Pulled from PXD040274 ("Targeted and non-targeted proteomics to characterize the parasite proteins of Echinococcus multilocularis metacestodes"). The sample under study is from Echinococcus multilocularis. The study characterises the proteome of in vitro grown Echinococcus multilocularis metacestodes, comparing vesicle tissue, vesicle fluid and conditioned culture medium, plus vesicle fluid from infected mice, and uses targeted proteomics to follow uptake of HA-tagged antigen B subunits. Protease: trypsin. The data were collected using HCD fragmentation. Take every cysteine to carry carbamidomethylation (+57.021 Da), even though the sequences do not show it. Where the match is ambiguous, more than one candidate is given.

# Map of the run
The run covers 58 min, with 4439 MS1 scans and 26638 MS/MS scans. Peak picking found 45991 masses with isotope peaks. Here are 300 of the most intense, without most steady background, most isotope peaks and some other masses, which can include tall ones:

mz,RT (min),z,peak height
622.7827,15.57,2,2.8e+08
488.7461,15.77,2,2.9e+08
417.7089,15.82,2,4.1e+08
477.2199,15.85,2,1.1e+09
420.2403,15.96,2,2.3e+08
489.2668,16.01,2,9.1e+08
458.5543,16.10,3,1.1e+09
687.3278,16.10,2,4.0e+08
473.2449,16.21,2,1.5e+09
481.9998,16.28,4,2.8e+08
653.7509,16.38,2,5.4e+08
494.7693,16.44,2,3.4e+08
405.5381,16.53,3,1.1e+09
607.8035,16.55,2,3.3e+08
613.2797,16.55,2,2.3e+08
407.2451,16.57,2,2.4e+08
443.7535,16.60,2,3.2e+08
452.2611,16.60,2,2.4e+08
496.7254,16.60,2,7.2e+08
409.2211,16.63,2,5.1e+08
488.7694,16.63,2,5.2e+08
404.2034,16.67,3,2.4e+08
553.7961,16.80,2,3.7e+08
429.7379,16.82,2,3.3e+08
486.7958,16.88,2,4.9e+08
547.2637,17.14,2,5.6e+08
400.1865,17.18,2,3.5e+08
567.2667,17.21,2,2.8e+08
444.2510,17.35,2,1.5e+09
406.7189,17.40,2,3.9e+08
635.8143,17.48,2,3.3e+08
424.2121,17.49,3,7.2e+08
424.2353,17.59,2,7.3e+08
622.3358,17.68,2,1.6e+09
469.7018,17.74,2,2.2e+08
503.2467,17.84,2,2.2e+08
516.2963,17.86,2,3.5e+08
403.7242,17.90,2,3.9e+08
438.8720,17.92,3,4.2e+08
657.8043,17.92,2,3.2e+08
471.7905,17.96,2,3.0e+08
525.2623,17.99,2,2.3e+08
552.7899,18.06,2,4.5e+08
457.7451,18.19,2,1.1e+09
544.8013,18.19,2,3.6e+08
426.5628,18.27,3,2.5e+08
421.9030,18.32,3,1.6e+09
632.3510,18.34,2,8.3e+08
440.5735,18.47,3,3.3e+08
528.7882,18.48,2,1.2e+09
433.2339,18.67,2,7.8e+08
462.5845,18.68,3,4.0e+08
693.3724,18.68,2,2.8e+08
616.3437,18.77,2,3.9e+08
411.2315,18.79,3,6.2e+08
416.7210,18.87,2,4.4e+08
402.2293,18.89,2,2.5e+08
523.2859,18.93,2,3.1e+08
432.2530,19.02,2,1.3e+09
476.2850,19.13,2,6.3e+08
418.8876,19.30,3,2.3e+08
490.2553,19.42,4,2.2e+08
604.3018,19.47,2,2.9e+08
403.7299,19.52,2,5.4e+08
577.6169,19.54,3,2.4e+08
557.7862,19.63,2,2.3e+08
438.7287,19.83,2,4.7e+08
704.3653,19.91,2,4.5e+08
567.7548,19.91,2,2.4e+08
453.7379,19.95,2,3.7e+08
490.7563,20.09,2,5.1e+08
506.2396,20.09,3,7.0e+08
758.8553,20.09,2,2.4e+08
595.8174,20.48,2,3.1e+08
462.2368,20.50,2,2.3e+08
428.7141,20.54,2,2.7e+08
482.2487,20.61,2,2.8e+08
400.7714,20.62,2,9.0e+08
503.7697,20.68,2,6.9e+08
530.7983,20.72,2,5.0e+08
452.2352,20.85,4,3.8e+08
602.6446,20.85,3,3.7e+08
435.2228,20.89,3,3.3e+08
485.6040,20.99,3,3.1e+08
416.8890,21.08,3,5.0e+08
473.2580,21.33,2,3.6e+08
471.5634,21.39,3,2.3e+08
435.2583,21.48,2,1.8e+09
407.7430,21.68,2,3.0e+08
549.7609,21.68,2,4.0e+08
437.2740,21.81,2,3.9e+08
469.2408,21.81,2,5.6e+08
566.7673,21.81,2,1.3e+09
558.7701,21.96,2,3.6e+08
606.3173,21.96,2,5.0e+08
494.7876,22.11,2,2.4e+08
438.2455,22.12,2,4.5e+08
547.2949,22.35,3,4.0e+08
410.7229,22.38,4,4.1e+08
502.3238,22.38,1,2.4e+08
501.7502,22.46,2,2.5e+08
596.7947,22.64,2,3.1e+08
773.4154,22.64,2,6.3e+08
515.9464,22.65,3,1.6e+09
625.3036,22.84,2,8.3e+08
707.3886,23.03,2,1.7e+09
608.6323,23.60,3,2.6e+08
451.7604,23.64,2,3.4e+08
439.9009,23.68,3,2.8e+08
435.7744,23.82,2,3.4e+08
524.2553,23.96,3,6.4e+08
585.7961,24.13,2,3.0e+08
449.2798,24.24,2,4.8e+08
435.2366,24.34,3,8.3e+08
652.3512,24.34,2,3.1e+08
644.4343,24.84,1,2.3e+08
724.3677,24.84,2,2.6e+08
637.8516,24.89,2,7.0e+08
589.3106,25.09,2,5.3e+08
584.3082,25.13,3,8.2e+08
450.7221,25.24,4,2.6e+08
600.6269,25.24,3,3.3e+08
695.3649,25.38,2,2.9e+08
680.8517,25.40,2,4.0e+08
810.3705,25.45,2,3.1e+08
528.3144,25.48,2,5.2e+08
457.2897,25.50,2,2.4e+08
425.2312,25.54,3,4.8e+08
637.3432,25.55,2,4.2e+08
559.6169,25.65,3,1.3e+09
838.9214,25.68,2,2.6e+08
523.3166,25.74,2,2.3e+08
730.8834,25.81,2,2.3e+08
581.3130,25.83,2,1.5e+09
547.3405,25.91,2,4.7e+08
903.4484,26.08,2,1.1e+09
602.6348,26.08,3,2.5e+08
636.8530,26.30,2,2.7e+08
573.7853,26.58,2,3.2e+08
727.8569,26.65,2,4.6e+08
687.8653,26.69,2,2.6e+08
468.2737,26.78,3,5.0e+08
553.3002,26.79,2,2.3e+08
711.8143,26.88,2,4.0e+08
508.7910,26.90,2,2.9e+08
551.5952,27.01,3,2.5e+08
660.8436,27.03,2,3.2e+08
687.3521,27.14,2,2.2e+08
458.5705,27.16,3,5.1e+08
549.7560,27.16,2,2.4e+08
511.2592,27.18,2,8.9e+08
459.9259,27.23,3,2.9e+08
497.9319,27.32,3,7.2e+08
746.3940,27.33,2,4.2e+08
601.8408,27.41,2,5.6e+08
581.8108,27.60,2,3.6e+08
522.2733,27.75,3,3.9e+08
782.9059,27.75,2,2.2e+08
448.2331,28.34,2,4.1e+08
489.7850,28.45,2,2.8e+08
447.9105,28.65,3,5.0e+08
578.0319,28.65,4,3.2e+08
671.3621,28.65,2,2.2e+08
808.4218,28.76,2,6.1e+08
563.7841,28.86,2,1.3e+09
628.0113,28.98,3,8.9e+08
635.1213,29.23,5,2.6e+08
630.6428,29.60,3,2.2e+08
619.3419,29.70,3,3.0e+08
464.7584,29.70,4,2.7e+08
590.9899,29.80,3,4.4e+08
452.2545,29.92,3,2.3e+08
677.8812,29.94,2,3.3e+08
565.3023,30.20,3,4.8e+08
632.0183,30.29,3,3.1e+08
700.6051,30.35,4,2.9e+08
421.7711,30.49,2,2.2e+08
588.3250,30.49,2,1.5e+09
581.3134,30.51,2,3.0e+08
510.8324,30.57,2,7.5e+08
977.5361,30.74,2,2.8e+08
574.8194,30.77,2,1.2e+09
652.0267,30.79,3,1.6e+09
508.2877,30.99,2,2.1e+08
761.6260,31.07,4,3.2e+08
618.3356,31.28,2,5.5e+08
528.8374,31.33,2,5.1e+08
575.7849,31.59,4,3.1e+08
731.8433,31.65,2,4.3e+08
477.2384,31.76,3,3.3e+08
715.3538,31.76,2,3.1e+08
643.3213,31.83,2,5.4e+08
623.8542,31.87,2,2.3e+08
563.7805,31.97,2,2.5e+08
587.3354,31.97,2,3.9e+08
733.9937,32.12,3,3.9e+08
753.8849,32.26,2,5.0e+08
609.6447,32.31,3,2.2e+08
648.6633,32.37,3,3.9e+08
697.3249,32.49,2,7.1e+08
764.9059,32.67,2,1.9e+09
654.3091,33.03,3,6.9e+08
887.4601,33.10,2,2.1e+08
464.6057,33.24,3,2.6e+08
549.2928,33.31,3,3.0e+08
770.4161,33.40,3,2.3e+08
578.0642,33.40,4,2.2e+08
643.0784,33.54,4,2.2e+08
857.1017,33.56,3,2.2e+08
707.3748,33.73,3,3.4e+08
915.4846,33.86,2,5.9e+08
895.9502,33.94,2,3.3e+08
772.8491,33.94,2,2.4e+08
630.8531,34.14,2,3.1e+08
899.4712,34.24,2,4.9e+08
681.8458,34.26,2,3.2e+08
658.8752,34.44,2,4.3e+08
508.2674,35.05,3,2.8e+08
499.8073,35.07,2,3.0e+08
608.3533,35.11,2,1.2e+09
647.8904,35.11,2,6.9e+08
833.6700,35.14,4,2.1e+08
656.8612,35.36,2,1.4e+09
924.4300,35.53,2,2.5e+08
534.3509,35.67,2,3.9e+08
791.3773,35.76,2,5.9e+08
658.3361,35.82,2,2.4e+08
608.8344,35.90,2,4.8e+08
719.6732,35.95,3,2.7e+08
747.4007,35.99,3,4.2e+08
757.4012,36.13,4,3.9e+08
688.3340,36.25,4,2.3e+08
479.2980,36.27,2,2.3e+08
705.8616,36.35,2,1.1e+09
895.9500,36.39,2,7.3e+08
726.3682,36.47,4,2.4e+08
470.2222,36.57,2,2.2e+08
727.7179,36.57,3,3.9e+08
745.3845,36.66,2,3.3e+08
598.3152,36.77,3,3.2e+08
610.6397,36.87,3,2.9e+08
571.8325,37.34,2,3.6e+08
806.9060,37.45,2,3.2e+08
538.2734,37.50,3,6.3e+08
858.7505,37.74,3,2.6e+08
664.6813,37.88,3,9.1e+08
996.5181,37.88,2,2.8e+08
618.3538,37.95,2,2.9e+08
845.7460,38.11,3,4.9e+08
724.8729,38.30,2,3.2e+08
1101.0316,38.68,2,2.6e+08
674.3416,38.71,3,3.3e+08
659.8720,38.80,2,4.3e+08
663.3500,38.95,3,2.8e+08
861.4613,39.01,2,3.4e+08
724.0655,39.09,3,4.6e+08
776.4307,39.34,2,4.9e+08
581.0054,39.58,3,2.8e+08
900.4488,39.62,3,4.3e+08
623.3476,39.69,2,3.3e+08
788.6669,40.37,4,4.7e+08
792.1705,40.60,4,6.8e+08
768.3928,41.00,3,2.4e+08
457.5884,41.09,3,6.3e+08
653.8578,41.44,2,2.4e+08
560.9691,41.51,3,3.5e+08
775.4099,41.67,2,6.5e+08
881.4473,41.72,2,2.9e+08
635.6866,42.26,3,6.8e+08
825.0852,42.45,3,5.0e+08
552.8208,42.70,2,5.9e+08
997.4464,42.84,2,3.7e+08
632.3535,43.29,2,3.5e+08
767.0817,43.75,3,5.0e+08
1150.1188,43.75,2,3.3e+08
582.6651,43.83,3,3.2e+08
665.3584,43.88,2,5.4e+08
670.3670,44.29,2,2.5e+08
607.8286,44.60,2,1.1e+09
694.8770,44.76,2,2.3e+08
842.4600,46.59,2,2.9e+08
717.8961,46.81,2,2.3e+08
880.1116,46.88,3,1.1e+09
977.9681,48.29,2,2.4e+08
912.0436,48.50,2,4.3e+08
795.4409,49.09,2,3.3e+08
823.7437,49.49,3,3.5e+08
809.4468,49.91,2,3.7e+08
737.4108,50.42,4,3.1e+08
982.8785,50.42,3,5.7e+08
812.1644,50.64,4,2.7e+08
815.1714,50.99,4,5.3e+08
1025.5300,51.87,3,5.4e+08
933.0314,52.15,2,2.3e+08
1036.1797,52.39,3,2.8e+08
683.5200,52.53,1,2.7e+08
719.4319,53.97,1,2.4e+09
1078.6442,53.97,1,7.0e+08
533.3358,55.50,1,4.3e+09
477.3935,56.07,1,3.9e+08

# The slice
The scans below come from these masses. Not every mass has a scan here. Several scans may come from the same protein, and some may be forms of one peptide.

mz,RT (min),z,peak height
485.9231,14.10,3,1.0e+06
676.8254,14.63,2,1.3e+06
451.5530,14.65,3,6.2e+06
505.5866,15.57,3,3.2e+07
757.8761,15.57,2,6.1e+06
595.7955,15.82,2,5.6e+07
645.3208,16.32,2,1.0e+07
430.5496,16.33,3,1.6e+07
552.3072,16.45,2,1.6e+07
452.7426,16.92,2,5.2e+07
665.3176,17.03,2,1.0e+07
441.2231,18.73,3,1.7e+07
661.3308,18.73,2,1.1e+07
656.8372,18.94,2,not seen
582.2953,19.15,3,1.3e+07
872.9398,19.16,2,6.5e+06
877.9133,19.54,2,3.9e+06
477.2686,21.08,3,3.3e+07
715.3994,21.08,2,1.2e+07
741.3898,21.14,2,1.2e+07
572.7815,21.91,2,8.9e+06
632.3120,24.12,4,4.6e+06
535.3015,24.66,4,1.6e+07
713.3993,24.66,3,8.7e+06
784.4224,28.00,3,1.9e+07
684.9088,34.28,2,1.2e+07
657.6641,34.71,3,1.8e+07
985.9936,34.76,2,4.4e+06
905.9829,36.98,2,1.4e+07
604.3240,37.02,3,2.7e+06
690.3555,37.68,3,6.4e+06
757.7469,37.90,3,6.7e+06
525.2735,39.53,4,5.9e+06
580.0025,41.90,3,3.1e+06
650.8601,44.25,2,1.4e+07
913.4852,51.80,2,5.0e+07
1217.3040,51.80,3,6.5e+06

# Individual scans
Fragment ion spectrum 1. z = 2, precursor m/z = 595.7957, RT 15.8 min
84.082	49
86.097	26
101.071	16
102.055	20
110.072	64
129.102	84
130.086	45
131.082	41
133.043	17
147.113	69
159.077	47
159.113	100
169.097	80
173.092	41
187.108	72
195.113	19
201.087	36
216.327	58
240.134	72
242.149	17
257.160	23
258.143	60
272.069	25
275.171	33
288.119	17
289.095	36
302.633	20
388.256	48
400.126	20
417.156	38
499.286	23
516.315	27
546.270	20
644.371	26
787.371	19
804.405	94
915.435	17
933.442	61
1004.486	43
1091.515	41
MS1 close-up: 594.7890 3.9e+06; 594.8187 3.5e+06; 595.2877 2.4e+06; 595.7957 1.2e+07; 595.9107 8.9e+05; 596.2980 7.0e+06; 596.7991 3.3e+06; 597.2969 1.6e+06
Peptide candidates:
  VSAECQQLQK	99%
Ions assigned: {"imm K-NH3": 84.082, "imm L/I": 86.097, "imm Q": 101.071, "imm E": 102.055, "y1-H2O": 129.102, "y1-NH3": 130.086, "internal-SA-CO": 131.082, "imm C(cam)": 133.043, "y1": 147.113, "internal-SA": 159.077, "a2": 159.113, "b2-H2O": 169.097, "internal-AE-CO": 173.092, "b2": 187.108, "internal-AE": 201.087, "b3-H2O": 240.134, "internal-QL": 242.149, "y2-H2O": 257.160, "b3": 258.143, "y2": 275.171, "internal-SAE": 288.119, "internal-CQ": 289.095, "y3": 388.256, "internal-CQQ": 417.156, "y4-NH3": 499.286, "y4": 516.315, "y5": 644.371, "y6-NH3": 787.371, "y6": 804.405, "y7-H2O": 915.435, "y7": 933.442, "y8": 1004.486, "y9": 1091.515}

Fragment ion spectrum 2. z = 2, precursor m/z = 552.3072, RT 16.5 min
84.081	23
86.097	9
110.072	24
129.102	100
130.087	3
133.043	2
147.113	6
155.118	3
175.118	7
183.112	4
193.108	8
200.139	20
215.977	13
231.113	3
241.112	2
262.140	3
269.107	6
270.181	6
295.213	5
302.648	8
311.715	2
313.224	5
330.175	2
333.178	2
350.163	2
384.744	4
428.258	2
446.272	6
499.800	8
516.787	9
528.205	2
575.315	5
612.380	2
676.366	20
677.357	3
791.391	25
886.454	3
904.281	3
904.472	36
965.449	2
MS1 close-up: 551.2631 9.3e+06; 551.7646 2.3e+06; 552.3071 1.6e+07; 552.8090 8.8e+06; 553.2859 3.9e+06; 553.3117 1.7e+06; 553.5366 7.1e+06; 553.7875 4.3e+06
Peptide candidates:
  AKLDTEVTAR	99%
Ions assigned: {"imm K-NH3": 84.081, "imm L/I": 86.097, "y1": 175.118, "b2-NH3": 183.112, "b2": 200.139, "b3-H2O": 295.213, "b3": 313.224, "y3-NH3": 330.175, "y4": 446.272, "y9++": 516.787, "y5": 575.315, "y6": 676.366, "y7": 791.391, "y8-H2O": 886.454, "y8": 904.472}

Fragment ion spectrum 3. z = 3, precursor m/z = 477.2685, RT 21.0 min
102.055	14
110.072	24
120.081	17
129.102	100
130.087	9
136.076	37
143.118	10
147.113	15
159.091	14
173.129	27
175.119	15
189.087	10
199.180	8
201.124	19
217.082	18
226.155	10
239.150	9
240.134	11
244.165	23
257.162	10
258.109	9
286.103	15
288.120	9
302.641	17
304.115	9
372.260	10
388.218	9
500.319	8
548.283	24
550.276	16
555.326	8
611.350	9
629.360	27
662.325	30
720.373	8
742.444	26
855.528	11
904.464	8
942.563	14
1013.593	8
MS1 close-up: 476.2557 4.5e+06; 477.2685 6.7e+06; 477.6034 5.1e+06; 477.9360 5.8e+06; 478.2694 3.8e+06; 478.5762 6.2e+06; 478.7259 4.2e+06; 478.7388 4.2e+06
Peptide candidates:
  ISSEASLIEQKPK	99%
Ions assigned: {"imm E": 102.055, "y1-H2O": 129.102, "y1-NH3": 130.087, "y1": 147.113, "a2": 173.129, "b2": 201.124, "y2-H2O": 226.155, "y2": 244.165, "internal-SSE-H2O": 286.103, "internal-SEA": 288.120, "internal-SSE": 304.115, "y3": 372.260, "y4": 500.319, "y5-H2O": 611.350, "y5": 629.360, "y6": 742.444, "y7": 855.528, "y8": 942.563, "y9": 1013.593}

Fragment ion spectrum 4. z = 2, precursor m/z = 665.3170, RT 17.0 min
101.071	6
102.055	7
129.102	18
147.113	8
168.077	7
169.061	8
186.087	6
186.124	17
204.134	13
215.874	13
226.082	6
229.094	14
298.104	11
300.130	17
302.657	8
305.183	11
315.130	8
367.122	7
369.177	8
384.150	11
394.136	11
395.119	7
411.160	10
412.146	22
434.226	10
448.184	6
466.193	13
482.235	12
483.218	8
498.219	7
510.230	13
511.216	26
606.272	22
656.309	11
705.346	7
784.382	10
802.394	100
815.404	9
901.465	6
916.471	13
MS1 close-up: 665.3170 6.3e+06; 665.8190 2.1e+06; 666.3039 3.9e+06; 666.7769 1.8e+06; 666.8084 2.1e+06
Peptide candidates:
  QGENVPVGDETGK	99%
Ions assigned: {"a1": 101.071, "imm E": 102.055, "y1-H2O": 129.102, "y1": 147.113, "b2-H2O": 168.077, "b2-NH3": 169.061, "b2": 186.087, "y2-H2O": 186.124, "y2": 204.134, "b3-NH3": 298.104, "y3": 305.183, "b3": 315.130, "internal-PVGD": 369.177, "b4-H2O": 411.160, "b4-NH3": 412.146, "y4": 434.226, "internal-PVGDE": 498.219, "b5-H2O": 510.230, "b5-NH3": 511.216, "y6": 606.272, "prec-H2O++": 656.309, "y7": 705.346, "y8-H2O": 784.382, "y8": 802.394, "y9": 901.465}

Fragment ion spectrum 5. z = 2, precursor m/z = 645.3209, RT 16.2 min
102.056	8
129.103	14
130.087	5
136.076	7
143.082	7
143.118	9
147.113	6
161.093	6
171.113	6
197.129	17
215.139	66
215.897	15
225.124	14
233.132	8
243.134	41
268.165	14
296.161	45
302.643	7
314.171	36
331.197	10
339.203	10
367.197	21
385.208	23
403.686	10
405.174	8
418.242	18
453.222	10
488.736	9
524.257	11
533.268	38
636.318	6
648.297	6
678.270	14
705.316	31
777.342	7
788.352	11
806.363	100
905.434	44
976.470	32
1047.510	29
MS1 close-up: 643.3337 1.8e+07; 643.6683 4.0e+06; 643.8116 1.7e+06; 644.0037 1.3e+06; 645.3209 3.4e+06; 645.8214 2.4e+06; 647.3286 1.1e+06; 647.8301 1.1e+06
Peptide candidates:
  ELAAVTGDDRDK	99%
Ions assigned: {"a1": 102.056, "y1-H2O": 129.103, "y1-NH3": 130.087, "internal-AA": 143.082, "internal-AV-CO": 143.118, "y1": 147.113, "internal-AV": 171.113, "a2": 215.139, "b2-H2O": 225.124, "b2": 243.134, "b3-H2O": 296.161, "b3": 314.171, "b4-H2O": 367.197, "b4": 385.208, "y7++": 403.686, "y3": 418.242, "y8++": 453.222, "y9++": 488.736, "y10++": 524.257, "y4": 533.268, "prec-H2O++": 636.318, "y5": 648.297, "y6": 705.316, "y7-H2O": 788.352, "y7": 806.363, "y8": 905.434, "y9": 976.470, "y10": 1047.510}

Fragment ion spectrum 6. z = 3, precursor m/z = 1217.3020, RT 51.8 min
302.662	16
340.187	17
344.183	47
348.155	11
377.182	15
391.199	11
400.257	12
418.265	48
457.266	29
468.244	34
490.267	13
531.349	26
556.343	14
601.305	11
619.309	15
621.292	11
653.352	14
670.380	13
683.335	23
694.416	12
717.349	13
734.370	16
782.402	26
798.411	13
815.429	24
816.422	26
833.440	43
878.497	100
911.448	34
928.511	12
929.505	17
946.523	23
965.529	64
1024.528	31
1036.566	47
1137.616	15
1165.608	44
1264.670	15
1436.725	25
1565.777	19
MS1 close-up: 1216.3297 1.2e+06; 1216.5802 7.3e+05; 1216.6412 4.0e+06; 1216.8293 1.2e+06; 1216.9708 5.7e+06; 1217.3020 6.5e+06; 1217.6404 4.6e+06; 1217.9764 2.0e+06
Peptide candidates:
  TLEIVNYIPELQSQVELIEGDVEASPSYIGTLK as its M+2 isotope	95%
Ions assigned: {"internal-IPE": 340.187, "b3": 344.183, "internal-PSY": 348.155, "internal-VNY": 377.182, "internal-NYI": 391.199, "y4-H2O": 400.257, "y4": 418.265, "b4": 457.266, "internal-PELQ": 468.244, "internal-IVNY": 490.267, "y5": 531.349, "internal-PSYIGT": 619.309, "b6-NH3": 653.352, "b6": 670.380, "internal-PELQSQ": 683.335, "y6": 694.416, "b7-H2O": 815.429, "b7": 833.440, "y8": 878.497, "b8-H2O": 928.511, "b8-NH3": 929.505, "b8": 946.523, "y9": 965.529, "y10": 1036.566, "y11": 1165.608, "y12": 1264.670, "y14": 1436.725, "y15": 1565.777}

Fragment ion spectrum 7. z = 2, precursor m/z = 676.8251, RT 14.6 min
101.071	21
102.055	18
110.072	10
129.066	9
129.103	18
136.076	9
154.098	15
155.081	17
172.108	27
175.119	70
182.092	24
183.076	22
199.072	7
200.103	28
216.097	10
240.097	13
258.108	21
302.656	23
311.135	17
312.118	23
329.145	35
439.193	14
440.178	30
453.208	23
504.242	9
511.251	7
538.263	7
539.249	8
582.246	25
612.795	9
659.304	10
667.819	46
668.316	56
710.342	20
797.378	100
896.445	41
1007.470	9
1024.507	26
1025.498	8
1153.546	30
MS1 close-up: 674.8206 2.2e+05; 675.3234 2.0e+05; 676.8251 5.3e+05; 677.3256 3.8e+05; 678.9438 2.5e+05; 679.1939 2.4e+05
Peptide candidates:
  QAEQVSKEYDR	99%
Ions assigned: {"a1": 101.071, "imm E": 102.055, "imm Y": 136.076, "a2": 172.108, "y1": 175.119, "b2-H2O": 182.092, "b2-NH3": 183.076, "b2": 200.103, "internal-EQ-H2O": 240.097, "internal-EQ": 258.108, "b3-H2O": 311.135, "b3-NH3": 312.118, "b3": 329.145, "b4-H2O": 439.193, "b4-NH3": 440.178, "y3": 453.208, "y8-NH3++": 504.242, "b5-H2O": 538.263, "b5-NH3": 539.249, "y4": 582.246, "y10++": 612.795, "prec-H2O++": 667.819, "prec-NH3++": 668.316, "y5": 710.342, "y6": 797.378, "y7": 896.445, "y8-NH3": 1007.470, "y8": 1024.507, "y9": 1153.546}

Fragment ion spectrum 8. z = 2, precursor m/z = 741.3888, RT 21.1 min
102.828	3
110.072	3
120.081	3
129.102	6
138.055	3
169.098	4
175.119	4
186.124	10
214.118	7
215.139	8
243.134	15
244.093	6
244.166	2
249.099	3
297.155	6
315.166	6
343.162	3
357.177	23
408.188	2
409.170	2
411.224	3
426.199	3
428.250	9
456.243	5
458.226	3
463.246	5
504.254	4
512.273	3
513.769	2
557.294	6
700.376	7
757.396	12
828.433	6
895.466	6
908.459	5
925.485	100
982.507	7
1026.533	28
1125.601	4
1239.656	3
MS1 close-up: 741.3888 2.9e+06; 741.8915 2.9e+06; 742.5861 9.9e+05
Peptide candidates:
  LENVTPAGPVSQNR	99%
Ions assigned: {"internal-PA": 169.098, "y1": 175.119, "internal-NV-CO": 186.124, "internal-NV": 214.118, "a2": 215.139, "b2": 243.134, "internal-EN": 244.093, "internal-NVT-H2O": 297.155, "internal-NVT": 315.166, "internal-ENV": 343.162, "b3": 357.177, "a4": 428.250, "b4": 456.243, "y9++": 463.246, "y4": 504.254, "y10++": 513.769, "b5": 557.294, "y6": 700.376, "y7": 757.396, "y8": 828.433, "y9-NH3": 908.459, "y9": 925.485, "y10": 1026.533, "y11": 1125.601}

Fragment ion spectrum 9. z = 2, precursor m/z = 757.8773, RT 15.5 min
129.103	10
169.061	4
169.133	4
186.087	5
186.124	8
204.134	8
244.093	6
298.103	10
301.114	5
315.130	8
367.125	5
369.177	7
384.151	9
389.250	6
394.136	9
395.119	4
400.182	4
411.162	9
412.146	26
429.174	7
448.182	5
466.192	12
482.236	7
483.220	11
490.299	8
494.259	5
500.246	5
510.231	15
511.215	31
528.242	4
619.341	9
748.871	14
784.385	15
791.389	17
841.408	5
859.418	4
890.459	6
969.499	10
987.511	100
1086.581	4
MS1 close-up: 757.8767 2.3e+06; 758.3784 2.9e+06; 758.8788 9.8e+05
Against scan 4, the neutral mass is about 185.12 Da heavier. Shared peaks include that scan's b2, b3 and y2. Shifted by that mass: that scan's y3 to 490.299 (y5 here), y4 to 619.341 (y6 here), y6 to 791.389 (y8 here), y7 to 890.459 (y9 here), y8 to 987.511 (y10 here).
Peptide candidates:
  QGENVPVGDETGKGK	99%
Ions assigned: {"y1-H2O": 129.103, "b2-NH3": 169.061, "b2": 186.087, "y2-H2O": 186.124, "y2": 204.134, "internal-EN": 244.093, "b3-NH3": 298.103, "internal-GEN": 301.114, "b3": 315.130, "internal-PVGD": 369.177, "y4": 389.250, "internal-GENV": 400.182, "b4-H2O": 411.162, "b4-NH3": 412.146, "b4": 429.174, "y5": 490.299, "y10++": 494.259, "a5": 500.246, "b5-H2O": 510.231, "b5-NH3": 511.215, "b5": 528.242, "y6": 619.341, "prec-H2O++": 748.871, "y8": 791.389, "y9": 890.459, "y10-H2O": 969.499, "y10": 987.511, "y11": 1086.581}

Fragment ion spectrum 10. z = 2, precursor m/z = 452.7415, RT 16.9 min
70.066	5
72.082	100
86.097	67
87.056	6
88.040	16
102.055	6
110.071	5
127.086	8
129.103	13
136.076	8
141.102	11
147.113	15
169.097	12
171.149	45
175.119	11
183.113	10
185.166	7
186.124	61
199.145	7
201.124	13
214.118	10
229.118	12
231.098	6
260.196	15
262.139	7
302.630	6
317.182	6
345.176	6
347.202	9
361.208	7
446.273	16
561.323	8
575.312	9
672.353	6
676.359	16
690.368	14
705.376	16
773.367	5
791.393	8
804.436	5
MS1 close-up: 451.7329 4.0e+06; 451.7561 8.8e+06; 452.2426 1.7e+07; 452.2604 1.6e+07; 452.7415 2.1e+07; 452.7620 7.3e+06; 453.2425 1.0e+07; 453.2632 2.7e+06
Against scan 2, the neutral mass is about 199.13 Da lighter. The peaks in common include scan 2's y1, y4, y5, y6 and y7.
Peptide candidates:
  LDTEVTAR	99%
Ions assigned: {"imm V": 72.082, "imm L/I": 86.097, "imm D": 88.040, "imm E": 102.055, "y1": 175.119, "a2": 201.124, "b2": 229.118, "internal-TE": 231.098, "y3": 347.202, "y4": 446.273, "y5": 575.312, "y6": 676.359, "y7-H2O": 773.367, "y7": 791.393}

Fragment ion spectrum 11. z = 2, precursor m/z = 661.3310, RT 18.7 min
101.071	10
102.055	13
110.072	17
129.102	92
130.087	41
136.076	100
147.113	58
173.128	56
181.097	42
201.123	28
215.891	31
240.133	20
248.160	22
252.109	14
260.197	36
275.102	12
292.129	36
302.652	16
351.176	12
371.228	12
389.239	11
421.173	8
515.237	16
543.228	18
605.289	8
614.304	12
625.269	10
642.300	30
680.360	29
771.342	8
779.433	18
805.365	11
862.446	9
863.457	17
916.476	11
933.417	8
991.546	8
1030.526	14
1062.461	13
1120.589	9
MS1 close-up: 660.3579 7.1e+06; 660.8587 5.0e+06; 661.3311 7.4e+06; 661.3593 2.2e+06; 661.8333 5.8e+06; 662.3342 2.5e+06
Peptide candidates:
  YQNHVYQELK	99%
Ions assigned: {"imm Q": 101.071, "imm E": 102.055, "imm H": 110.072, "y1-H2O": 129.102, "y1-NH3": 130.087, "imm Y": 136.076, "y1": 147.113, "internal-NH": 252.109, "y2": 260.197, "b2-NH3": 275.102, "b2": 292.129, "internal-NHV": 351.176, "y3-H2O": 371.228, "y3": 389.239, "internal-YQE": 421.173, "a4": 515.237, "b4": 543.228, "a5": 614.304, "b5-NH3": 625.269, "b5": 642.300, "y5": 680.360, "y6": 779.433, "b6": 805.365, "y7": 916.476, "b7": 933.417, "y8": 1030.526, "b8": 1062.461}

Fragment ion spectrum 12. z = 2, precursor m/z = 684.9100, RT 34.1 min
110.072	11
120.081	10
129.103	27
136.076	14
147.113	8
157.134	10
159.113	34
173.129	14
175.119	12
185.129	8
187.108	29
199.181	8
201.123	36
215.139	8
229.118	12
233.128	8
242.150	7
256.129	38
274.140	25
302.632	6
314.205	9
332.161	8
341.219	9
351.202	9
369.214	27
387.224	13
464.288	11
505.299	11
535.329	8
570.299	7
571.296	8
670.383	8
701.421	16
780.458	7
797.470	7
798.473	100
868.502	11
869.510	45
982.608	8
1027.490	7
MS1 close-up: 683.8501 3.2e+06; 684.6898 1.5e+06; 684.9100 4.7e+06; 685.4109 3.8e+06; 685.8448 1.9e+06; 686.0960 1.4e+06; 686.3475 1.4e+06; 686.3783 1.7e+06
Peptide candidates:
  SVSLIAPPVGITSK	99%
Ions assigned: {"y1-H2O": 129.103, "y1": 147.113, "internal-IA-CO": 157.134, "a2": 159.113, "internal-SL-CO": 173.129, "internal-IA": 185.129, "b2": 187.108, "internal-SL": 201.123, "internal-IT": 215.139, "b3-H2O": 256.129, "b3": 274.140, "internal-SLI": 314.205, "internal-PPVG": 351.202, "b4-H2O": 369.214, "b4": 387.224, "internal-PPVGI": 464.288, "y5": 505.299, "y7": 701.421, "y8-H2O": 780.458, "y8": 798.473, "y9": 869.510}

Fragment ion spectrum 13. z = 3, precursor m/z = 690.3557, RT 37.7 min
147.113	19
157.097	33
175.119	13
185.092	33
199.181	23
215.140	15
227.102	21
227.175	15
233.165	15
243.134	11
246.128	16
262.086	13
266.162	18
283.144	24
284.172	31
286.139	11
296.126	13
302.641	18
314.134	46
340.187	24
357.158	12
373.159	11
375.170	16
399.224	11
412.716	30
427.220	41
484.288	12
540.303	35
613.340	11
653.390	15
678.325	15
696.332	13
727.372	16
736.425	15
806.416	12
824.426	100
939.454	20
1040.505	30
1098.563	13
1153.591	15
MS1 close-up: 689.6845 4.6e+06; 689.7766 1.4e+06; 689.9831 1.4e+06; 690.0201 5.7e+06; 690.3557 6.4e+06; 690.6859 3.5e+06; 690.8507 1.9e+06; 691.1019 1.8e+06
Peptide candidates:
  SPELILTCLTDPNESLHK as its M+2 isotope	98%
Ions assigned: {"y1": 147.113, "a2": 157.097, "b2": 185.092, "internal-LI-CO": 199.181, "internal-LT": 215.140, "internal-PE": 227.102, "internal-LI": 227.175, "internal-EL": 243.134, "internal-TC": 262.086, "y2-H2O": 266.162, "y2": 284.172, "a3": 286.139, "b3-H2O": 296.126, "b3": 314.134, "internal-PEL": 340.187, "internal-LTC-H2O": 357.158, "internal-LTC": 375.170, "a4": 399.224, "y7++": 412.716, "b4": 427.220, "y4": 484.288, "b5": 540.303, "y5": 613.340, "b6": 653.390, "internal-PNESLH": 678.325, "y6": 727.372, "b7-H2O": 736.425, "y7-H2O": 806.416, "y7": 824.426, "y8": 939.454, "y9": 1040.505, "y10": 1153.591}

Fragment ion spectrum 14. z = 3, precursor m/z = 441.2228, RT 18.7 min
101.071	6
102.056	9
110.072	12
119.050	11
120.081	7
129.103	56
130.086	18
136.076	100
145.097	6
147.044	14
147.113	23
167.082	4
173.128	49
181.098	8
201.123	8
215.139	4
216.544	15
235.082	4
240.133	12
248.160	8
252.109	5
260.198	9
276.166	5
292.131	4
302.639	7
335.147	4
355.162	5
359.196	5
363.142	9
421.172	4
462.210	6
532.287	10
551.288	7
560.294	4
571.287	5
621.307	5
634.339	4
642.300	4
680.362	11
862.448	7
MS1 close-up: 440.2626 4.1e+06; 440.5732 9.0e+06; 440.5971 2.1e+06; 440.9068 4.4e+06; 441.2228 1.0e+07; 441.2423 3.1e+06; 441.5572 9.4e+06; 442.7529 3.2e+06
The same neutral mass as scan 11, in a different charge state and at about the same time. Shared peaks include scan 11's b2, b5, y1, y2 and y5.
Peptide candidates:
  YQNHVYQELK	90%
Ions assigned: {"imm Q": 101.071, "imm E": 102.056, "imm H": 110.072, "y1-H2O": 129.103, "y1-NH3": 130.086, "imm Y": 136.076, "y1": 147.113, "y2": 260.198, "b2": 292.131, "internal-YQE": 421.172, "y9-NH3++": 571.287, "b5": 642.300, "y5": 680.362}

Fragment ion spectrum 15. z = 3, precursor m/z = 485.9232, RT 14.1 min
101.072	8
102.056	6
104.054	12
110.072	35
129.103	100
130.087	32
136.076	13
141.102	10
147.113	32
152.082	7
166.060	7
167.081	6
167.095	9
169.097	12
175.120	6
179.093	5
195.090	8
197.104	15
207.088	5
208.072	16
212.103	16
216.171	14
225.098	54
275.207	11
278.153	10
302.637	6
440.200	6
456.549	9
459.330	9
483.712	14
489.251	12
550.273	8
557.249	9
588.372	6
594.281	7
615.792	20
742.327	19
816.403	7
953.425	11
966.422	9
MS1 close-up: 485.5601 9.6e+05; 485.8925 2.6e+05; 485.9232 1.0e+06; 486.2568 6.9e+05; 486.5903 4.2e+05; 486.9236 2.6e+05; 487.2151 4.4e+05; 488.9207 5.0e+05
Peptide candidates:
  KYAETQM(ox)EAIKK	90%
Ions assigned: {"imm Q": 101.072, "imm E": 102.056, "imm M": 104.054, "y1-H2O": 129.103, "y1-NH3": 130.087, "imm Y": 136.076, "y1": 147.113, "y2": 275.207, "y4": 459.330, "y5": 588.372}

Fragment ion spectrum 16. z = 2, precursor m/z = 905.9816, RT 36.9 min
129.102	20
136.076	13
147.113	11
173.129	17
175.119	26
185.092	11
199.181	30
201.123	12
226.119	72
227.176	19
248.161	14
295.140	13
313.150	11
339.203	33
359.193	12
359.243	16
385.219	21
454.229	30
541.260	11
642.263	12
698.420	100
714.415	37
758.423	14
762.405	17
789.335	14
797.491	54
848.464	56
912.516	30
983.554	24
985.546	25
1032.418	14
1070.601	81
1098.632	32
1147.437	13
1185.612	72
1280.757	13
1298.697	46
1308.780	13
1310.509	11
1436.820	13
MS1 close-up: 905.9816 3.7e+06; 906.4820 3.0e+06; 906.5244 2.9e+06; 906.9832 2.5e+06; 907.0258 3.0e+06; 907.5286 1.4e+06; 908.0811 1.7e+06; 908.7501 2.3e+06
Peptide candidates:
  LSSPQLDSADVPIEALR	99%
Ions assigned: {"a2": 173.129, "y1": 175.119, "internal-SP": 185.092, "b2": 201.123, "internal-PQ": 226.119, "internal-SPQ-H2O": 295.140, "internal-SPQ": 313.150, "internal-PQL": 339.203, "y3": 359.243, "internal-PQLD": 454.229, "internal-PQLDS": 541.260, "y6": 698.420, "y14++": 762.405, "y7": 797.491, "y8": 912.516, "y9": 983.554, "y11": 1185.612, "y12": 1298.697}
Apparently also in the isolation window: LRDPLYINLPLQQTK [z=2] - y1 147.113, y2 248.161, b3 385.219, y6 714.415, b6 758.423, b8 985.546, b9 1098.632, b12 1436.820

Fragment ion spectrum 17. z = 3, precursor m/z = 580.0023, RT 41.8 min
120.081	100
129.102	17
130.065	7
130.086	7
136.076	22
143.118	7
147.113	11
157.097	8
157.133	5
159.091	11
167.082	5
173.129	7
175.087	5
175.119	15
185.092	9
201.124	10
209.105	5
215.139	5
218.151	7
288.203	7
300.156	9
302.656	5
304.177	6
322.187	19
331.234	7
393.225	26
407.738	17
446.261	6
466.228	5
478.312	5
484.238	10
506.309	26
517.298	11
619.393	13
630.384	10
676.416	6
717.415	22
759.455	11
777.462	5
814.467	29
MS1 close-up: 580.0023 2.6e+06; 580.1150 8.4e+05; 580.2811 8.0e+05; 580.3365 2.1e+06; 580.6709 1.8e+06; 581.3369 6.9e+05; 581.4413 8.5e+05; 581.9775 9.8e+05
Peptide candidates:
  AIHALIGTFPSIADLAK	99%
Ions assigned: {"imm F": 120.081, "y1-H2O": 129.102, "y1-NH3": 130.086, "y1": 147.113, "internal-PS-CO": 157.097, "a2": 157.133, "internal-PS-H2O": 167.082, "internal-PS": 185.092, "y2-NH3": 201.124, "internal-HA": 209.105, "y2": 218.151, "internal-IAD": 300.156, "b3-H2O": 304.177, "b3": 322.187, "y3": 331.234, "b4": 393.225, "y8++": 407.738, "y4": 446.261, "a5": 478.312, "internal-PSIAD": 484.238, "b5": 506.309, "y5": 517.298, "b6": 619.393, "y6": 630.384, "b7": 676.416, "y7": 717.415, "b8-H2O": 759.455, "b8": 777.462, "y8": 814.467}

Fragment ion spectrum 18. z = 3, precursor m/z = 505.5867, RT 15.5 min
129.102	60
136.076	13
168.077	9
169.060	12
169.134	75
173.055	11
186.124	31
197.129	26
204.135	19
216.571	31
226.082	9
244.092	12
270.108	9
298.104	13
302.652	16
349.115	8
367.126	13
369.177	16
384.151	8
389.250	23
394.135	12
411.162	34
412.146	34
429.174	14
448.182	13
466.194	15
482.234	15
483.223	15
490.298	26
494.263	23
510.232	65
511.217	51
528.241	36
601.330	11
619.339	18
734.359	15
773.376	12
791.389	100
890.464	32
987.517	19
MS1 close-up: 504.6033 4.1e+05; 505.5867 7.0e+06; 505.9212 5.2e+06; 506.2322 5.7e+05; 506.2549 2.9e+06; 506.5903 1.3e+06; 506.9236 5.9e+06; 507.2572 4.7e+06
Same neutral mass as scan 9, in a different charge state and at about the same time. Shared peaks include scan 9's y2, y4, y5, y6, y8, y9, y10 and y10++.
Peptide candidates:
  QGENVPVGDETGKGK	99%
Ions assigned: {"y1-H2O": 129.102, "b2-H2O": 168.077, "b2-NH3": 169.060, "internal-VP-CO": 169.134, "internal-GD": 173.055, "y2-H2O": 186.124, "internal-VP": 197.129, "y2": 204.135, "internal-EN-H2O": 226.082, "internal-EN": 244.092, "b3-NH3": 298.104, "internal-PVGD": 369.177, "y4": 389.250, "b4-H2O": 411.162, "b4-NH3": 412.146, "b4": 429.174, "y5": 490.298, "y10++": 494.263, "b5-H2O": 510.232, "b5-NH3": 511.217, "b5": 528.241, "y6-H2O": 601.330, "y6": 619.339, "y7": 734.359, "y8-H2O": 773.376, "y8": 791.389, "y9": 890.464, "y10": 987.517}

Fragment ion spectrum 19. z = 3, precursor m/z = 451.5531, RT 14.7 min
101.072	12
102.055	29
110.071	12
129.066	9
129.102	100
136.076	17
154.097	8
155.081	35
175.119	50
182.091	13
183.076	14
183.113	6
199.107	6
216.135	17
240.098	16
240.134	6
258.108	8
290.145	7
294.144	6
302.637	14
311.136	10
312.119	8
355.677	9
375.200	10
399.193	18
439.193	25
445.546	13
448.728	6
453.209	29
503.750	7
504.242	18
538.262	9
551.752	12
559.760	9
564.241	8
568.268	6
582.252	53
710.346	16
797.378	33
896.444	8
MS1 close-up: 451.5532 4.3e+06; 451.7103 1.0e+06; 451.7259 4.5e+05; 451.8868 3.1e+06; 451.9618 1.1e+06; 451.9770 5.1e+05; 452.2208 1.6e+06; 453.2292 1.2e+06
Same neutral mass as scan 7, at another charge and at about the same time. The peaks in common include that scan's y1, y3, y4, y5, y6 and y7.
Peptide candidates:
  QAEQVSKEYDR	99%
Ions assigned: {"a1": 101.072, "imm E": 102.055, "imm Y": 136.076, "y1": 175.119, "b2-H2O": 182.091, "b2-NH3": 183.076, "internal-SK": 216.135, "internal-EQ-H2O": 240.098, "internal-EQ": 258.108, "y2": 290.145, "b3-H2O": 311.136, "b3-NH3": 312.119, "y5++": 355.677, "y6++": 399.193, "b4-H2O": 439.193, "prec-H2O+++": 445.546, "y7++": 448.728, "y3": 453.209, "y8-H2O++": 503.750, "y8-NH3++": 504.242, "b5-H2O": 538.262, "y4-H2O": 564.241, "y9-H2O++": 568.268, "y4": 582.252, "y5": 710.346, "y6": 797.378, "y7": 896.444}

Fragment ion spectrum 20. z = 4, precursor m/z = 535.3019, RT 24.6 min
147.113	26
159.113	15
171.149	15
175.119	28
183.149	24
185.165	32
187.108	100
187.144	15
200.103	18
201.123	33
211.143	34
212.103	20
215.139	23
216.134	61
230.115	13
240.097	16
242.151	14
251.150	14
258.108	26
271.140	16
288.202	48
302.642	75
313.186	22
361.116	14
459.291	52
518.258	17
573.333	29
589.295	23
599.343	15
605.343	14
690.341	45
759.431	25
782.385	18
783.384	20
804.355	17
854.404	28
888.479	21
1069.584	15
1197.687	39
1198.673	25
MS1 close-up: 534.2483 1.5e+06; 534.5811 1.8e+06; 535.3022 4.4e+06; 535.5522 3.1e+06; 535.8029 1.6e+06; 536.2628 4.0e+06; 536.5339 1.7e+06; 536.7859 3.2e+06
Peptide candidates:
  AAQEVGGISKPLVESVNPSKK	90%
Ions assigned: {"y1": 147.113, "b3": 271.140, "internal-SKP": 313.186, "y4": 459.291, "y5": 573.333, "y11++": 599.343, "y7": 759.431, "y8": 888.479, "y11": 1197.687}

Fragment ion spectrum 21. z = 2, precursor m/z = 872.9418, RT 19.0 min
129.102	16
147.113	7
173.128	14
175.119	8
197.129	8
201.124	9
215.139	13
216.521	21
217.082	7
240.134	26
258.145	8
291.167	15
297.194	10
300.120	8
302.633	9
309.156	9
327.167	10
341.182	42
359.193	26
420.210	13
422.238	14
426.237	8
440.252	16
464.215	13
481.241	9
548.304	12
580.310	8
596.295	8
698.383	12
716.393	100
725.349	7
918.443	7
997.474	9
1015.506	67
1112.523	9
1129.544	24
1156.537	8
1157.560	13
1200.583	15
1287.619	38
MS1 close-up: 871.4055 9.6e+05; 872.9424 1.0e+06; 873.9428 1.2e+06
Peptide candidates:
  GSLTVSANPSDPAKESGK	99%
Ions assigned: {"y1-H2O": 129.102, "y1": 147.113, "internal-SL-CO": 173.128, "internal-LT-H2O": 197.129, "internal-SL": 201.124, "internal-LT": 215.139, "internal-ES": 217.082, "b3-H2O": 240.134, "b3": 258.145, "y3": 291.167, "internal-PAK": 297.194, "internal-PSD": 300.120, "b4-H2O": 341.182, "b4": 359.193, "y4": 420.210, "internal-PAKE": 426.237, "b5-H2O": 440.252, "y5": 548.304, "y7-H2O": 698.383, "y7": 716.393, "y10": 1015.506, "y11-NH3": 1112.523, "y11": 1129.544, "y12": 1200.583, "y13": 1287.619}

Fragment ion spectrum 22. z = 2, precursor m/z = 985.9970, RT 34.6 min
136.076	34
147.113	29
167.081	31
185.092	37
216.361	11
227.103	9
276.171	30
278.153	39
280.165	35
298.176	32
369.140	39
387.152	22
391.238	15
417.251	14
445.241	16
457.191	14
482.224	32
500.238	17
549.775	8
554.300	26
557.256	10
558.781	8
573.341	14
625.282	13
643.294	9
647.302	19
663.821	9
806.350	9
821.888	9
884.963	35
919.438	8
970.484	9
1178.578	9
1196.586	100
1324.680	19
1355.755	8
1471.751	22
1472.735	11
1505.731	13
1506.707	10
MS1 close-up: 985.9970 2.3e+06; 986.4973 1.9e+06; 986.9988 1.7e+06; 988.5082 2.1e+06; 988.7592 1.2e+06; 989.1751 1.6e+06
Peptide candidates:
  SDPSIFKPETESVYLMK	99%
Ions assigned: {"imm Y": 136.076, "y1": 147.113, "internal-PS-H2O": 167.081, "internal-PS": 185.092, "internal-PE": 227.103, "internal-FK": 276.171, "y2": 278.153, "internal-PSI-H2O": 280.165, "internal-PSI": 298.176, "b4-H2O": 369.140, "b4": 387.152, "y3": 391.238, "internal-PSIF": 445.241, "internal-PETE": 457.191, "b5-H2O": 482.224, "b5": 500.238, "y4": 554.300, "internal-PSIFK": 573.341, "internal-PETESV": 643.294, "b6": 647.302, "y15++": 884.963, "y8": 970.484, "y10-H2O": 1178.578, "y10": 1196.586, "y11": 1324.680, "y12": 1471.751}

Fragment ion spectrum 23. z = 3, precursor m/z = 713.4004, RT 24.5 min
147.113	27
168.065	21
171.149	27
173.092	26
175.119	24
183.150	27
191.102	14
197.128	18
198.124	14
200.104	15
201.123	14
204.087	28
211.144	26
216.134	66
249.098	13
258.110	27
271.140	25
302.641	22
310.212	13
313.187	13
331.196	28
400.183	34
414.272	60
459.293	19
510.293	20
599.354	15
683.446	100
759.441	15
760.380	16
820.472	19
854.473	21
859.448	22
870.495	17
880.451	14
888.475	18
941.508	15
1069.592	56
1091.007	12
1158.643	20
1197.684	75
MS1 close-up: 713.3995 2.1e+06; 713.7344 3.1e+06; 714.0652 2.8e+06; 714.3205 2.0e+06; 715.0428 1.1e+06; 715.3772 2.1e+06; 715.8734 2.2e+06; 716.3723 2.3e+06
The same neutral mass as scan 20, at another charge and at about the same time. Recurring here: scan 20's b3, y1, y4, y7, y8 and y11.
Peptide candidates:
  AAQEVGGISKPLVESVNPSKK	90%
Ions assigned: {"y1": 147.113, "b3": 271.140, "internal-PLV": 310.212, "internal-SKP": 313.187, "b4": 400.183, "y4": 459.293, "y7": 759.441, "y16++": 820.472, "y8": 888.475, "b10": 941.508, "prec++": 1069.592, "y11": 1197.684}

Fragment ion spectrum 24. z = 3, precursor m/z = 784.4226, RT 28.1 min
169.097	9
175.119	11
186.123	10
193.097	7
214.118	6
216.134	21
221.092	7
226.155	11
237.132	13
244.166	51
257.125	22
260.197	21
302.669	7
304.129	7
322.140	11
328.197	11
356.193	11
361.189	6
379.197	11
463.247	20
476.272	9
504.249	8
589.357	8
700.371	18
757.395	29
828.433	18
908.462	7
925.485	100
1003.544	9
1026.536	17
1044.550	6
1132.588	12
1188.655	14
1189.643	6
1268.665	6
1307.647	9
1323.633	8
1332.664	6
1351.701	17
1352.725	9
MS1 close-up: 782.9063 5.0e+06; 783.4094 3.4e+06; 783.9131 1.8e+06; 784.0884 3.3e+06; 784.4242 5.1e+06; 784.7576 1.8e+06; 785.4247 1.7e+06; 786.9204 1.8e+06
Peptide candidates:
  AANVQSGIKLENVTPAGPVSQNR as its M+1 isotope	90%
Ions assigned: {"internal-PA": 169.097, "y1": 175.119, "internal-NV-CO": 186.123, "internal-NV": 214.118, "b3": 257.125, "a4": 328.197, "b4": 356.193, "y7++": 379.197, "y9++": 463.247, "y4": 504.249, "y6": 700.371, "y7": 757.395, "y8": 828.433, "y9-NH3": 908.462, "y9": 925.485, "y10": 1026.536}

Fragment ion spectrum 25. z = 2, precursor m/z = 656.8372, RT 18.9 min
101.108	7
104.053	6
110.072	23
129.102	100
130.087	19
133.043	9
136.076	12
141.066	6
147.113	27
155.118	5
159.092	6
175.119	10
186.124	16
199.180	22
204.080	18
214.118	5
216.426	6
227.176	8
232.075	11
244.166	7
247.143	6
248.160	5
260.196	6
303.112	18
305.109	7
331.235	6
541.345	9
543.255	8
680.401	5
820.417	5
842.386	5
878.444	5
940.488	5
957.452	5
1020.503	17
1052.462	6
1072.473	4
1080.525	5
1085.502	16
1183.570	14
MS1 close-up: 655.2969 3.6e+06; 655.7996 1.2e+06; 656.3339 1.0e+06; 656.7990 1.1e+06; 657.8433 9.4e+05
Peptide candidates:
  KYAETQMEAIK as its M+1 isotope	99%
Ions assigned: {"a1": 101.108, "imm M": 104.053, "y1-H2O": 129.102, "y1-NH3": 130.087, "imm Y": 136.076, "y1": 147.113, "y2": 260.196, "y3": 331.235, "y7": 820.417, "y9": 1020.503, "b9": 1052.462, "y10": 1183.570}

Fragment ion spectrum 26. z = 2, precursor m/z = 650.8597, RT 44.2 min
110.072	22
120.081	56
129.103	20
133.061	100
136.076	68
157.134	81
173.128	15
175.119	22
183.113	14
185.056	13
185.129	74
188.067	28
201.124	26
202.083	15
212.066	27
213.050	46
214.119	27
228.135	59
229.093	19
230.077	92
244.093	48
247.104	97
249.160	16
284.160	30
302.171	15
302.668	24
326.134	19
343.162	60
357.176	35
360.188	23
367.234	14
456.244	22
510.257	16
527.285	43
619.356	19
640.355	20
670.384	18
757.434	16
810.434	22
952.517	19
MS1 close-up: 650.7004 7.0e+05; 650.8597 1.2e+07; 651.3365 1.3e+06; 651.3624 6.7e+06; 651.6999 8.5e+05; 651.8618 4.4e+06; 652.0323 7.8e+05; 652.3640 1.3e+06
Peptide candidates:
  AIVNEITSILNN	99%
Ions assigned: {"y1": 133.061, "a2": 157.134, "internal-SI-CO": 173.128, "internal-SI-H2O": 183.113, "b2": 185.129, "internal-SI": 201.124, "internal-VN": 214.119, "internal-LN": 228.135, "y2-H2O": 229.093, "y2-NH3": 230.077, "internal-NE": 244.093, "y2": 247.104, "internal-ITS-H2O": 284.160, "internal-ITS": 302.171, "y3-NH3": 343.162, "internal-NEI": 357.176, "y3": 360.188, "y4-NH3": 456.244, "b5-NH3": 510.257, "b5": 527.285, "b8-H2O": 810.434}

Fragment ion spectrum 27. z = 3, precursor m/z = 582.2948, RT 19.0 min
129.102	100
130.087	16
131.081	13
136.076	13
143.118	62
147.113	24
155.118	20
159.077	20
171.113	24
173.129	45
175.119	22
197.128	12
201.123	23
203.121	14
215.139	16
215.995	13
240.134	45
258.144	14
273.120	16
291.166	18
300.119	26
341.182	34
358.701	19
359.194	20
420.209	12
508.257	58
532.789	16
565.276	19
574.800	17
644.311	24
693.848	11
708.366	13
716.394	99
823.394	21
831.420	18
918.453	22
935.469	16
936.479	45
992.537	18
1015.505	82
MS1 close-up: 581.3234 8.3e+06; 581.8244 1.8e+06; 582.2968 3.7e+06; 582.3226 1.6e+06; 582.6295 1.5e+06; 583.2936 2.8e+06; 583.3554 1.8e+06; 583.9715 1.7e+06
The same neutral mass as scan 21, at another charge and at about the same time. The peaks in common include that scan's b3, b4, y1, y3, y4, y7 and y10.
Peptide candidates:
  GSLTVSANPSDPAKESGK	99%
Ions assigned: {"y1-H2O": 129.102, "y1-NH3": 130.087, "internal-SA-CO": 131.081, "y1": 147.113, "internal-SA": 159.077, "internal-SL-CO": 173.129, "internal-LT-H2O": 197.128, "internal-SL": 201.123, "internal-LT": 215.139, "b3-H2O": 240.134, "b3": 258.144, "internal-SAN": 273.120, "y3": 291.166, "internal-PSD": 300.119, "b4-H2O": 341.182, "y7++": 358.701, "b4": 359.194, "y4": 420.209, "y10++": 508.257, "y11++": 565.276, "y13++": 644.311, "y14++": 693.848, "y7": 716.394, "y8": 831.420, "y9": 918.453, "y10": 1015.505}

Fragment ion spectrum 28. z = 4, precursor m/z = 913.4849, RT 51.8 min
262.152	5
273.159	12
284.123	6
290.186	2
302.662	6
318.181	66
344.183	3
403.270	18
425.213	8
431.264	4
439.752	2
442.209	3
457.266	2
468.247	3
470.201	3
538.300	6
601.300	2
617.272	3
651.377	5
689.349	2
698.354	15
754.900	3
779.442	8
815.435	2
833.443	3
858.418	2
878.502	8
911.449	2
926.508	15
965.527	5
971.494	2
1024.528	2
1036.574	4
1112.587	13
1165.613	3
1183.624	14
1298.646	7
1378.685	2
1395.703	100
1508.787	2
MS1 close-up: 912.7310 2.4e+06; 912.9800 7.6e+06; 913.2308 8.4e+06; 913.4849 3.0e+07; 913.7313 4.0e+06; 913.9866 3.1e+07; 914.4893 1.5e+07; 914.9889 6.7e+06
Peptide candidates:
  TLEIVNYIPELQSQVELIEGDVEASPSYIGTLK as its M+3 isotope	60%
  other	40%
Ions assigned: {"b3": 344.183, "y8++": 439.752, "b4": 457.266, "b7-H2O": 815.435, "b7": 833.443, "y8": 878.502, "y9": 965.527, "y10": 1036.574, "y11": 1165.613}

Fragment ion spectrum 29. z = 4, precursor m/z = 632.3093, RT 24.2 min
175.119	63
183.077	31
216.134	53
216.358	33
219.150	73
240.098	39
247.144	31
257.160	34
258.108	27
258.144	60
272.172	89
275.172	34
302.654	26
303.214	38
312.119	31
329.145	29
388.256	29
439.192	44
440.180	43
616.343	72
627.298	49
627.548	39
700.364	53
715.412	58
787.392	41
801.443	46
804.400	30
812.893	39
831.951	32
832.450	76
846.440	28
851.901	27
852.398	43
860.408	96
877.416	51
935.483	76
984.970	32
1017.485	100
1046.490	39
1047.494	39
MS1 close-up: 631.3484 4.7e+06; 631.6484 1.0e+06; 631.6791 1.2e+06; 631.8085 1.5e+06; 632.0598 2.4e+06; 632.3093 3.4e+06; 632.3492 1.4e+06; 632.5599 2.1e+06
Peptide candidates:
  QAEQVSKEYDRVSAECQQLQK as its M+2 isotope	90%
Ions assigned: {"b2-NH3": 183.077, "y2-H2O": 257.160, "y2-NH3": 258.144, "y2": 275.172, "b3-NH3": 312.119, "b3": 329.145, "y3": 388.256, "b4-H2O": 439.192, "b4-NH3": 440.180, "prec-H2O++++": 627.298, "prec-NH3++++": 627.548, "y6": 804.400, "y13++": 812.893, "b15-H2O++": 851.901, "b15-NH3++": 852.398, "y14++": 877.416, "y16++": 984.970, "b9-NH3": 1046.490, "b9-NH3 iso1": 1047.494}

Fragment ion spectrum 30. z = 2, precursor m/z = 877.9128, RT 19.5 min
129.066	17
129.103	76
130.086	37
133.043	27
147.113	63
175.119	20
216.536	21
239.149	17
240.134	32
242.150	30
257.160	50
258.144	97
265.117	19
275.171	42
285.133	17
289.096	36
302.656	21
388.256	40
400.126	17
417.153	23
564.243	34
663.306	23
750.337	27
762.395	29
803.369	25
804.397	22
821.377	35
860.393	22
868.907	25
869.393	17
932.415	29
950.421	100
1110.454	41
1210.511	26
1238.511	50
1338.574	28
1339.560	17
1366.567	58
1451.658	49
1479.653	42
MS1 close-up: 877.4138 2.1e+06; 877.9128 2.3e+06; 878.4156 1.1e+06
Peptide candidates:
  EYDRVSAECQQLQK as its M+1 isotope	99%
Ions assigned: {"y1-H2O": 129.103, "y1-NH3": 130.086, "imm C(cam)": 133.043, "y1": 147.113, "internal-QL": 242.150, "y2-H2O": 257.160, "y2-NH3": 258.144, "a2": 265.117, "y2": 275.171, "internal-CQ": 289.096, "y3": 388.256, "internal-CQQ": 417.153, "b4": 564.243, "b5": 663.306, "b6": 750.337, "b7-H2O": 803.369, "y6": 804.397, "b7": 821.377, "prec-NH3++": 868.907, "b8-H2O": 932.415, "b8": 950.421, "b9": 1110.454, "a10": 1210.511, "b10": 1238.511, "a11": 1338.574, "b11": 1366.567, "a12": 1451.658, "b12": 1479.653}

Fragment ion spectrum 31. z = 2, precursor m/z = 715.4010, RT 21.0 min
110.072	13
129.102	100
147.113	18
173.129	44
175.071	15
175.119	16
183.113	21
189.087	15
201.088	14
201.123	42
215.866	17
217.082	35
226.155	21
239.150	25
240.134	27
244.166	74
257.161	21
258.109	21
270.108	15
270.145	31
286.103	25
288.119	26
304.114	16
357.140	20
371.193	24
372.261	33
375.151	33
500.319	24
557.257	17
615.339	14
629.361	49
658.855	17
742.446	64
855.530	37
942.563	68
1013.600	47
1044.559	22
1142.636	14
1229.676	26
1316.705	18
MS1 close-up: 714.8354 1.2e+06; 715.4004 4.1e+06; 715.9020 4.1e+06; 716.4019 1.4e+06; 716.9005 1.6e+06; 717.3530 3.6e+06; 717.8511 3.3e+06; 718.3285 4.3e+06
The same neutral mass as scan 3, in a different charge state and at about the same time. Recurring here: scan 3's y2, y3, y4, y5, y6, y7, y8 and y9.
Peptide candidates:
  ISSEASLIEQKPK	99%
Ions assigned: {"y1-H2O": 129.102, "y1": 147.113, "a2": 173.129, "internal-SS": 175.071, "b2-H2O": 183.113, "internal-SE-CO": 189.087, "internal-EA": 201.088, "b2": 201.123, "internal-SE": 217.082, "y2-H2O": 226.155, "y2": 244.166, "internal-QK": 257.161, "internal-EQ": 258.109, "internal-SEA-H2O": 270.108, "b3-H2O": 270.145, "internal-SSE-H2O": 286.103, "internal-SEA": 288.119, "internal-SSE": 304.114, "internal-IEQ": 371.193, "y3": 372.261, "internal-SSEA": 375.151, "y4": 500.319, "b6-H2O": 557.257, "y11++": 615.339, "y5": 629.361, "y12++": 658.855, "y6": 742.446, "y7": 855.530, "y8": 942.563, "y9": 1013.600, "y10": 1142.636, "y11": 1229.676, "y12": 1316.705}

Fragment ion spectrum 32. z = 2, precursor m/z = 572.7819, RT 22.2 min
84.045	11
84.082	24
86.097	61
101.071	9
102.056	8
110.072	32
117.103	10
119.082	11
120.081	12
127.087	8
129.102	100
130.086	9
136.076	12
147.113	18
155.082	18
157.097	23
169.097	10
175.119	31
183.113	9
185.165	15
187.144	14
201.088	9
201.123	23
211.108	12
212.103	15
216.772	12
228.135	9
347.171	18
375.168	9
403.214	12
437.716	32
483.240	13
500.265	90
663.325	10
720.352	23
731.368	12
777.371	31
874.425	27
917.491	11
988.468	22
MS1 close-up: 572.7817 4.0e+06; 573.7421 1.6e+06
Peptide candidates: no reliable match

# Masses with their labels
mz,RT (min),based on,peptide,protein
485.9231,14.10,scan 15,KYAETQM(ox)EAIKK,Endoplasmic reticulum transmembrane protein (A0A068Y220)
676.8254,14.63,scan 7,QAEQVSKEYDR,Endoplasmic reticulum transmembrane protein (A0A068Y220)
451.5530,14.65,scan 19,QAEQVSKEYDR,Endoplasmic reticulum transmembrane protein (A0A068Y220)
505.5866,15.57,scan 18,QGENVPVGDETGKGK,Expressed protein (A0A087W1M0)
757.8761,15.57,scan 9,QGENVPVGDETGKGK,Expressed protein (A0A087W1M0)
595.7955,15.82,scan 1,VSAECQQLQK,Endoplasmic reticulum transmembrane protein (A0A068Y220)
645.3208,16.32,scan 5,ELAAVTGDDRDK,Endoplasmic reticulum transmembrane protein (A0A068Y220)
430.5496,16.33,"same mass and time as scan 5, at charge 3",ELAAVTGDDRDK,Endoplasmic reticulum transmembrane protein (A0A068Y220)
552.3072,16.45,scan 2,AKLDTEVTAR,Endoplasmic reticulum transmembrane protein (A0A068Y220)
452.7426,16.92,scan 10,LDTEVTAR,Endoplasmic reticulum transmembrane protein (A0A068Y220)
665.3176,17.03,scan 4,QGENVPVGDETGK,Expressed protein (A0A087W1M0)
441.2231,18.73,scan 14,YQNHVYQELK,Endoplasmic reticulum transmembrane protein (A0A068Y220)
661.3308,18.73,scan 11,YQNHVYQELK,Endoplasmic reticulum transmembrane protein (A0A068Y220)
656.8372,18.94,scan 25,KYAETQMEAIK as its M+1 isotope,Endoplasmic reticulum transmembrane protein (A0A068Y220)
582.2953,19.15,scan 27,GSLTVSANPSDPAKESGK,Expressed protein (A0A087W1M0)
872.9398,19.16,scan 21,GSLTVSANPSDPAKESGK,Expressed protein (A0A087W1M0)
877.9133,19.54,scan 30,EYDRVSAECQQLQK as its M+1 isotope,Endoplasmic reticulum transmembrane protein (A0A068Y220)
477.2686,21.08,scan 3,ISSEASLIEQKPK,Expressed protein (A0A087W1M0)
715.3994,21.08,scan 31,ISSEASLIEQKPK,Expressed protein (A0A087W1M0)
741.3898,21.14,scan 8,LENVTPAGPVSQNR,Expressed protein (A0A087W1M0)
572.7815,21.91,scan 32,unassigned,-
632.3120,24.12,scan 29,QAEQVSKEYDRVSAECQQLQK as its M+2 isotope,Endoplasmic reticulum transmembrane protein (A0A068Y220)
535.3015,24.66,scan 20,AAQEVGGISKPLVESVNPSKK,Expressed protein (A0A087W1M0)
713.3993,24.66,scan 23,AAQEVGGISKPLVESVNPSKK,Expressed protein (A0A087W1M0)
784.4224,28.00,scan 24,AANVQSGIKLENVTPAGPVSQNR as its M+1 isotope,Expressed protein (A0A087W1M0)
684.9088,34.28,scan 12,SVSLIAPPVGITSK,Expressed protein (A0A087W1M0)
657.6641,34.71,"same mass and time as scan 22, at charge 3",SDPSIFKPETESVYLMK,Endoplasmic reticulum transmembrane protein (A0A068Y220)
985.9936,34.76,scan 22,SDPSIFKPETESVYLMK,Endoplasmic reticulum transmembrane protein (A0A068Y220)
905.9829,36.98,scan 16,LSSPQLDSADVPIEALR,PPPDE peptidase domain containing protein 2 (A0A068Y4E1)
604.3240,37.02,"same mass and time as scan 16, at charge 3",LSSPQLDSADVPIEALR,PPPDE peptidase domain containing protein 2 (A0A068Y4E1)
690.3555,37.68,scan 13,SPELILTCLTDPNESLHK as its M+2 isotope,PPPDE peptidase domain containing protein 2 (A0A068Y4E1)
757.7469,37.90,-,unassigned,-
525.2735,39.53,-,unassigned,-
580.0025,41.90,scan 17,AIHALIGTFPSIADLAK,PPPDE peptidase domain containing protein 2 (A0A068Y4E1)
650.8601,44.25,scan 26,AIVNEITSILNN,PPPDE peptidase domain containing protein 2 (A0A068Y4E1)
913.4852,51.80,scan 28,TLEIVNYIPELQSQVELIEGDVEASPSYIGTLK as its M+3 isotope (uncertain),"PPPDE peptidase domain containing protein 2 (A0A068Y4E1), if the peptide is right"
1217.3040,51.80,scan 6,TLEIVNYIPELQSQVELIEGDVEASPSYIGTLK as its M+2 isotope,PPPDE peptidase domain containing protein 2 (A0A068Y4E1)

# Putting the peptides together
- Scans 1, 2, 5, 7, 10, 11, 14, 15, 19, 22, 25, 29 and 30: 11 peptides of Endoplasmic reticulum transmembrane protein (EmuJ_000353300, A0A068Y220). These scans cover residues 72-98 and 181-235 of its 238 residues.
- Scans 3, 4, 8, 9, 12, 18, 20, 21, 23, 24, 27 and 31: 8 peptides of Expressed protein (EmuJ_000235800, A0A087W1M0). These scans cover residues 64-77, 87-109, 113-127, 138-168 and 179-199 of its 310 residues.
- Scans 6, 13, 16, 17 and 26: 5 peptides of PPPDE peptidase domain containing protein 2 (EmuJ_000438500, A0A068Y4E1). These scans cover residues 216-232, 259-276 and 406-467 of its 467 residues. Scan 28 may belong here too.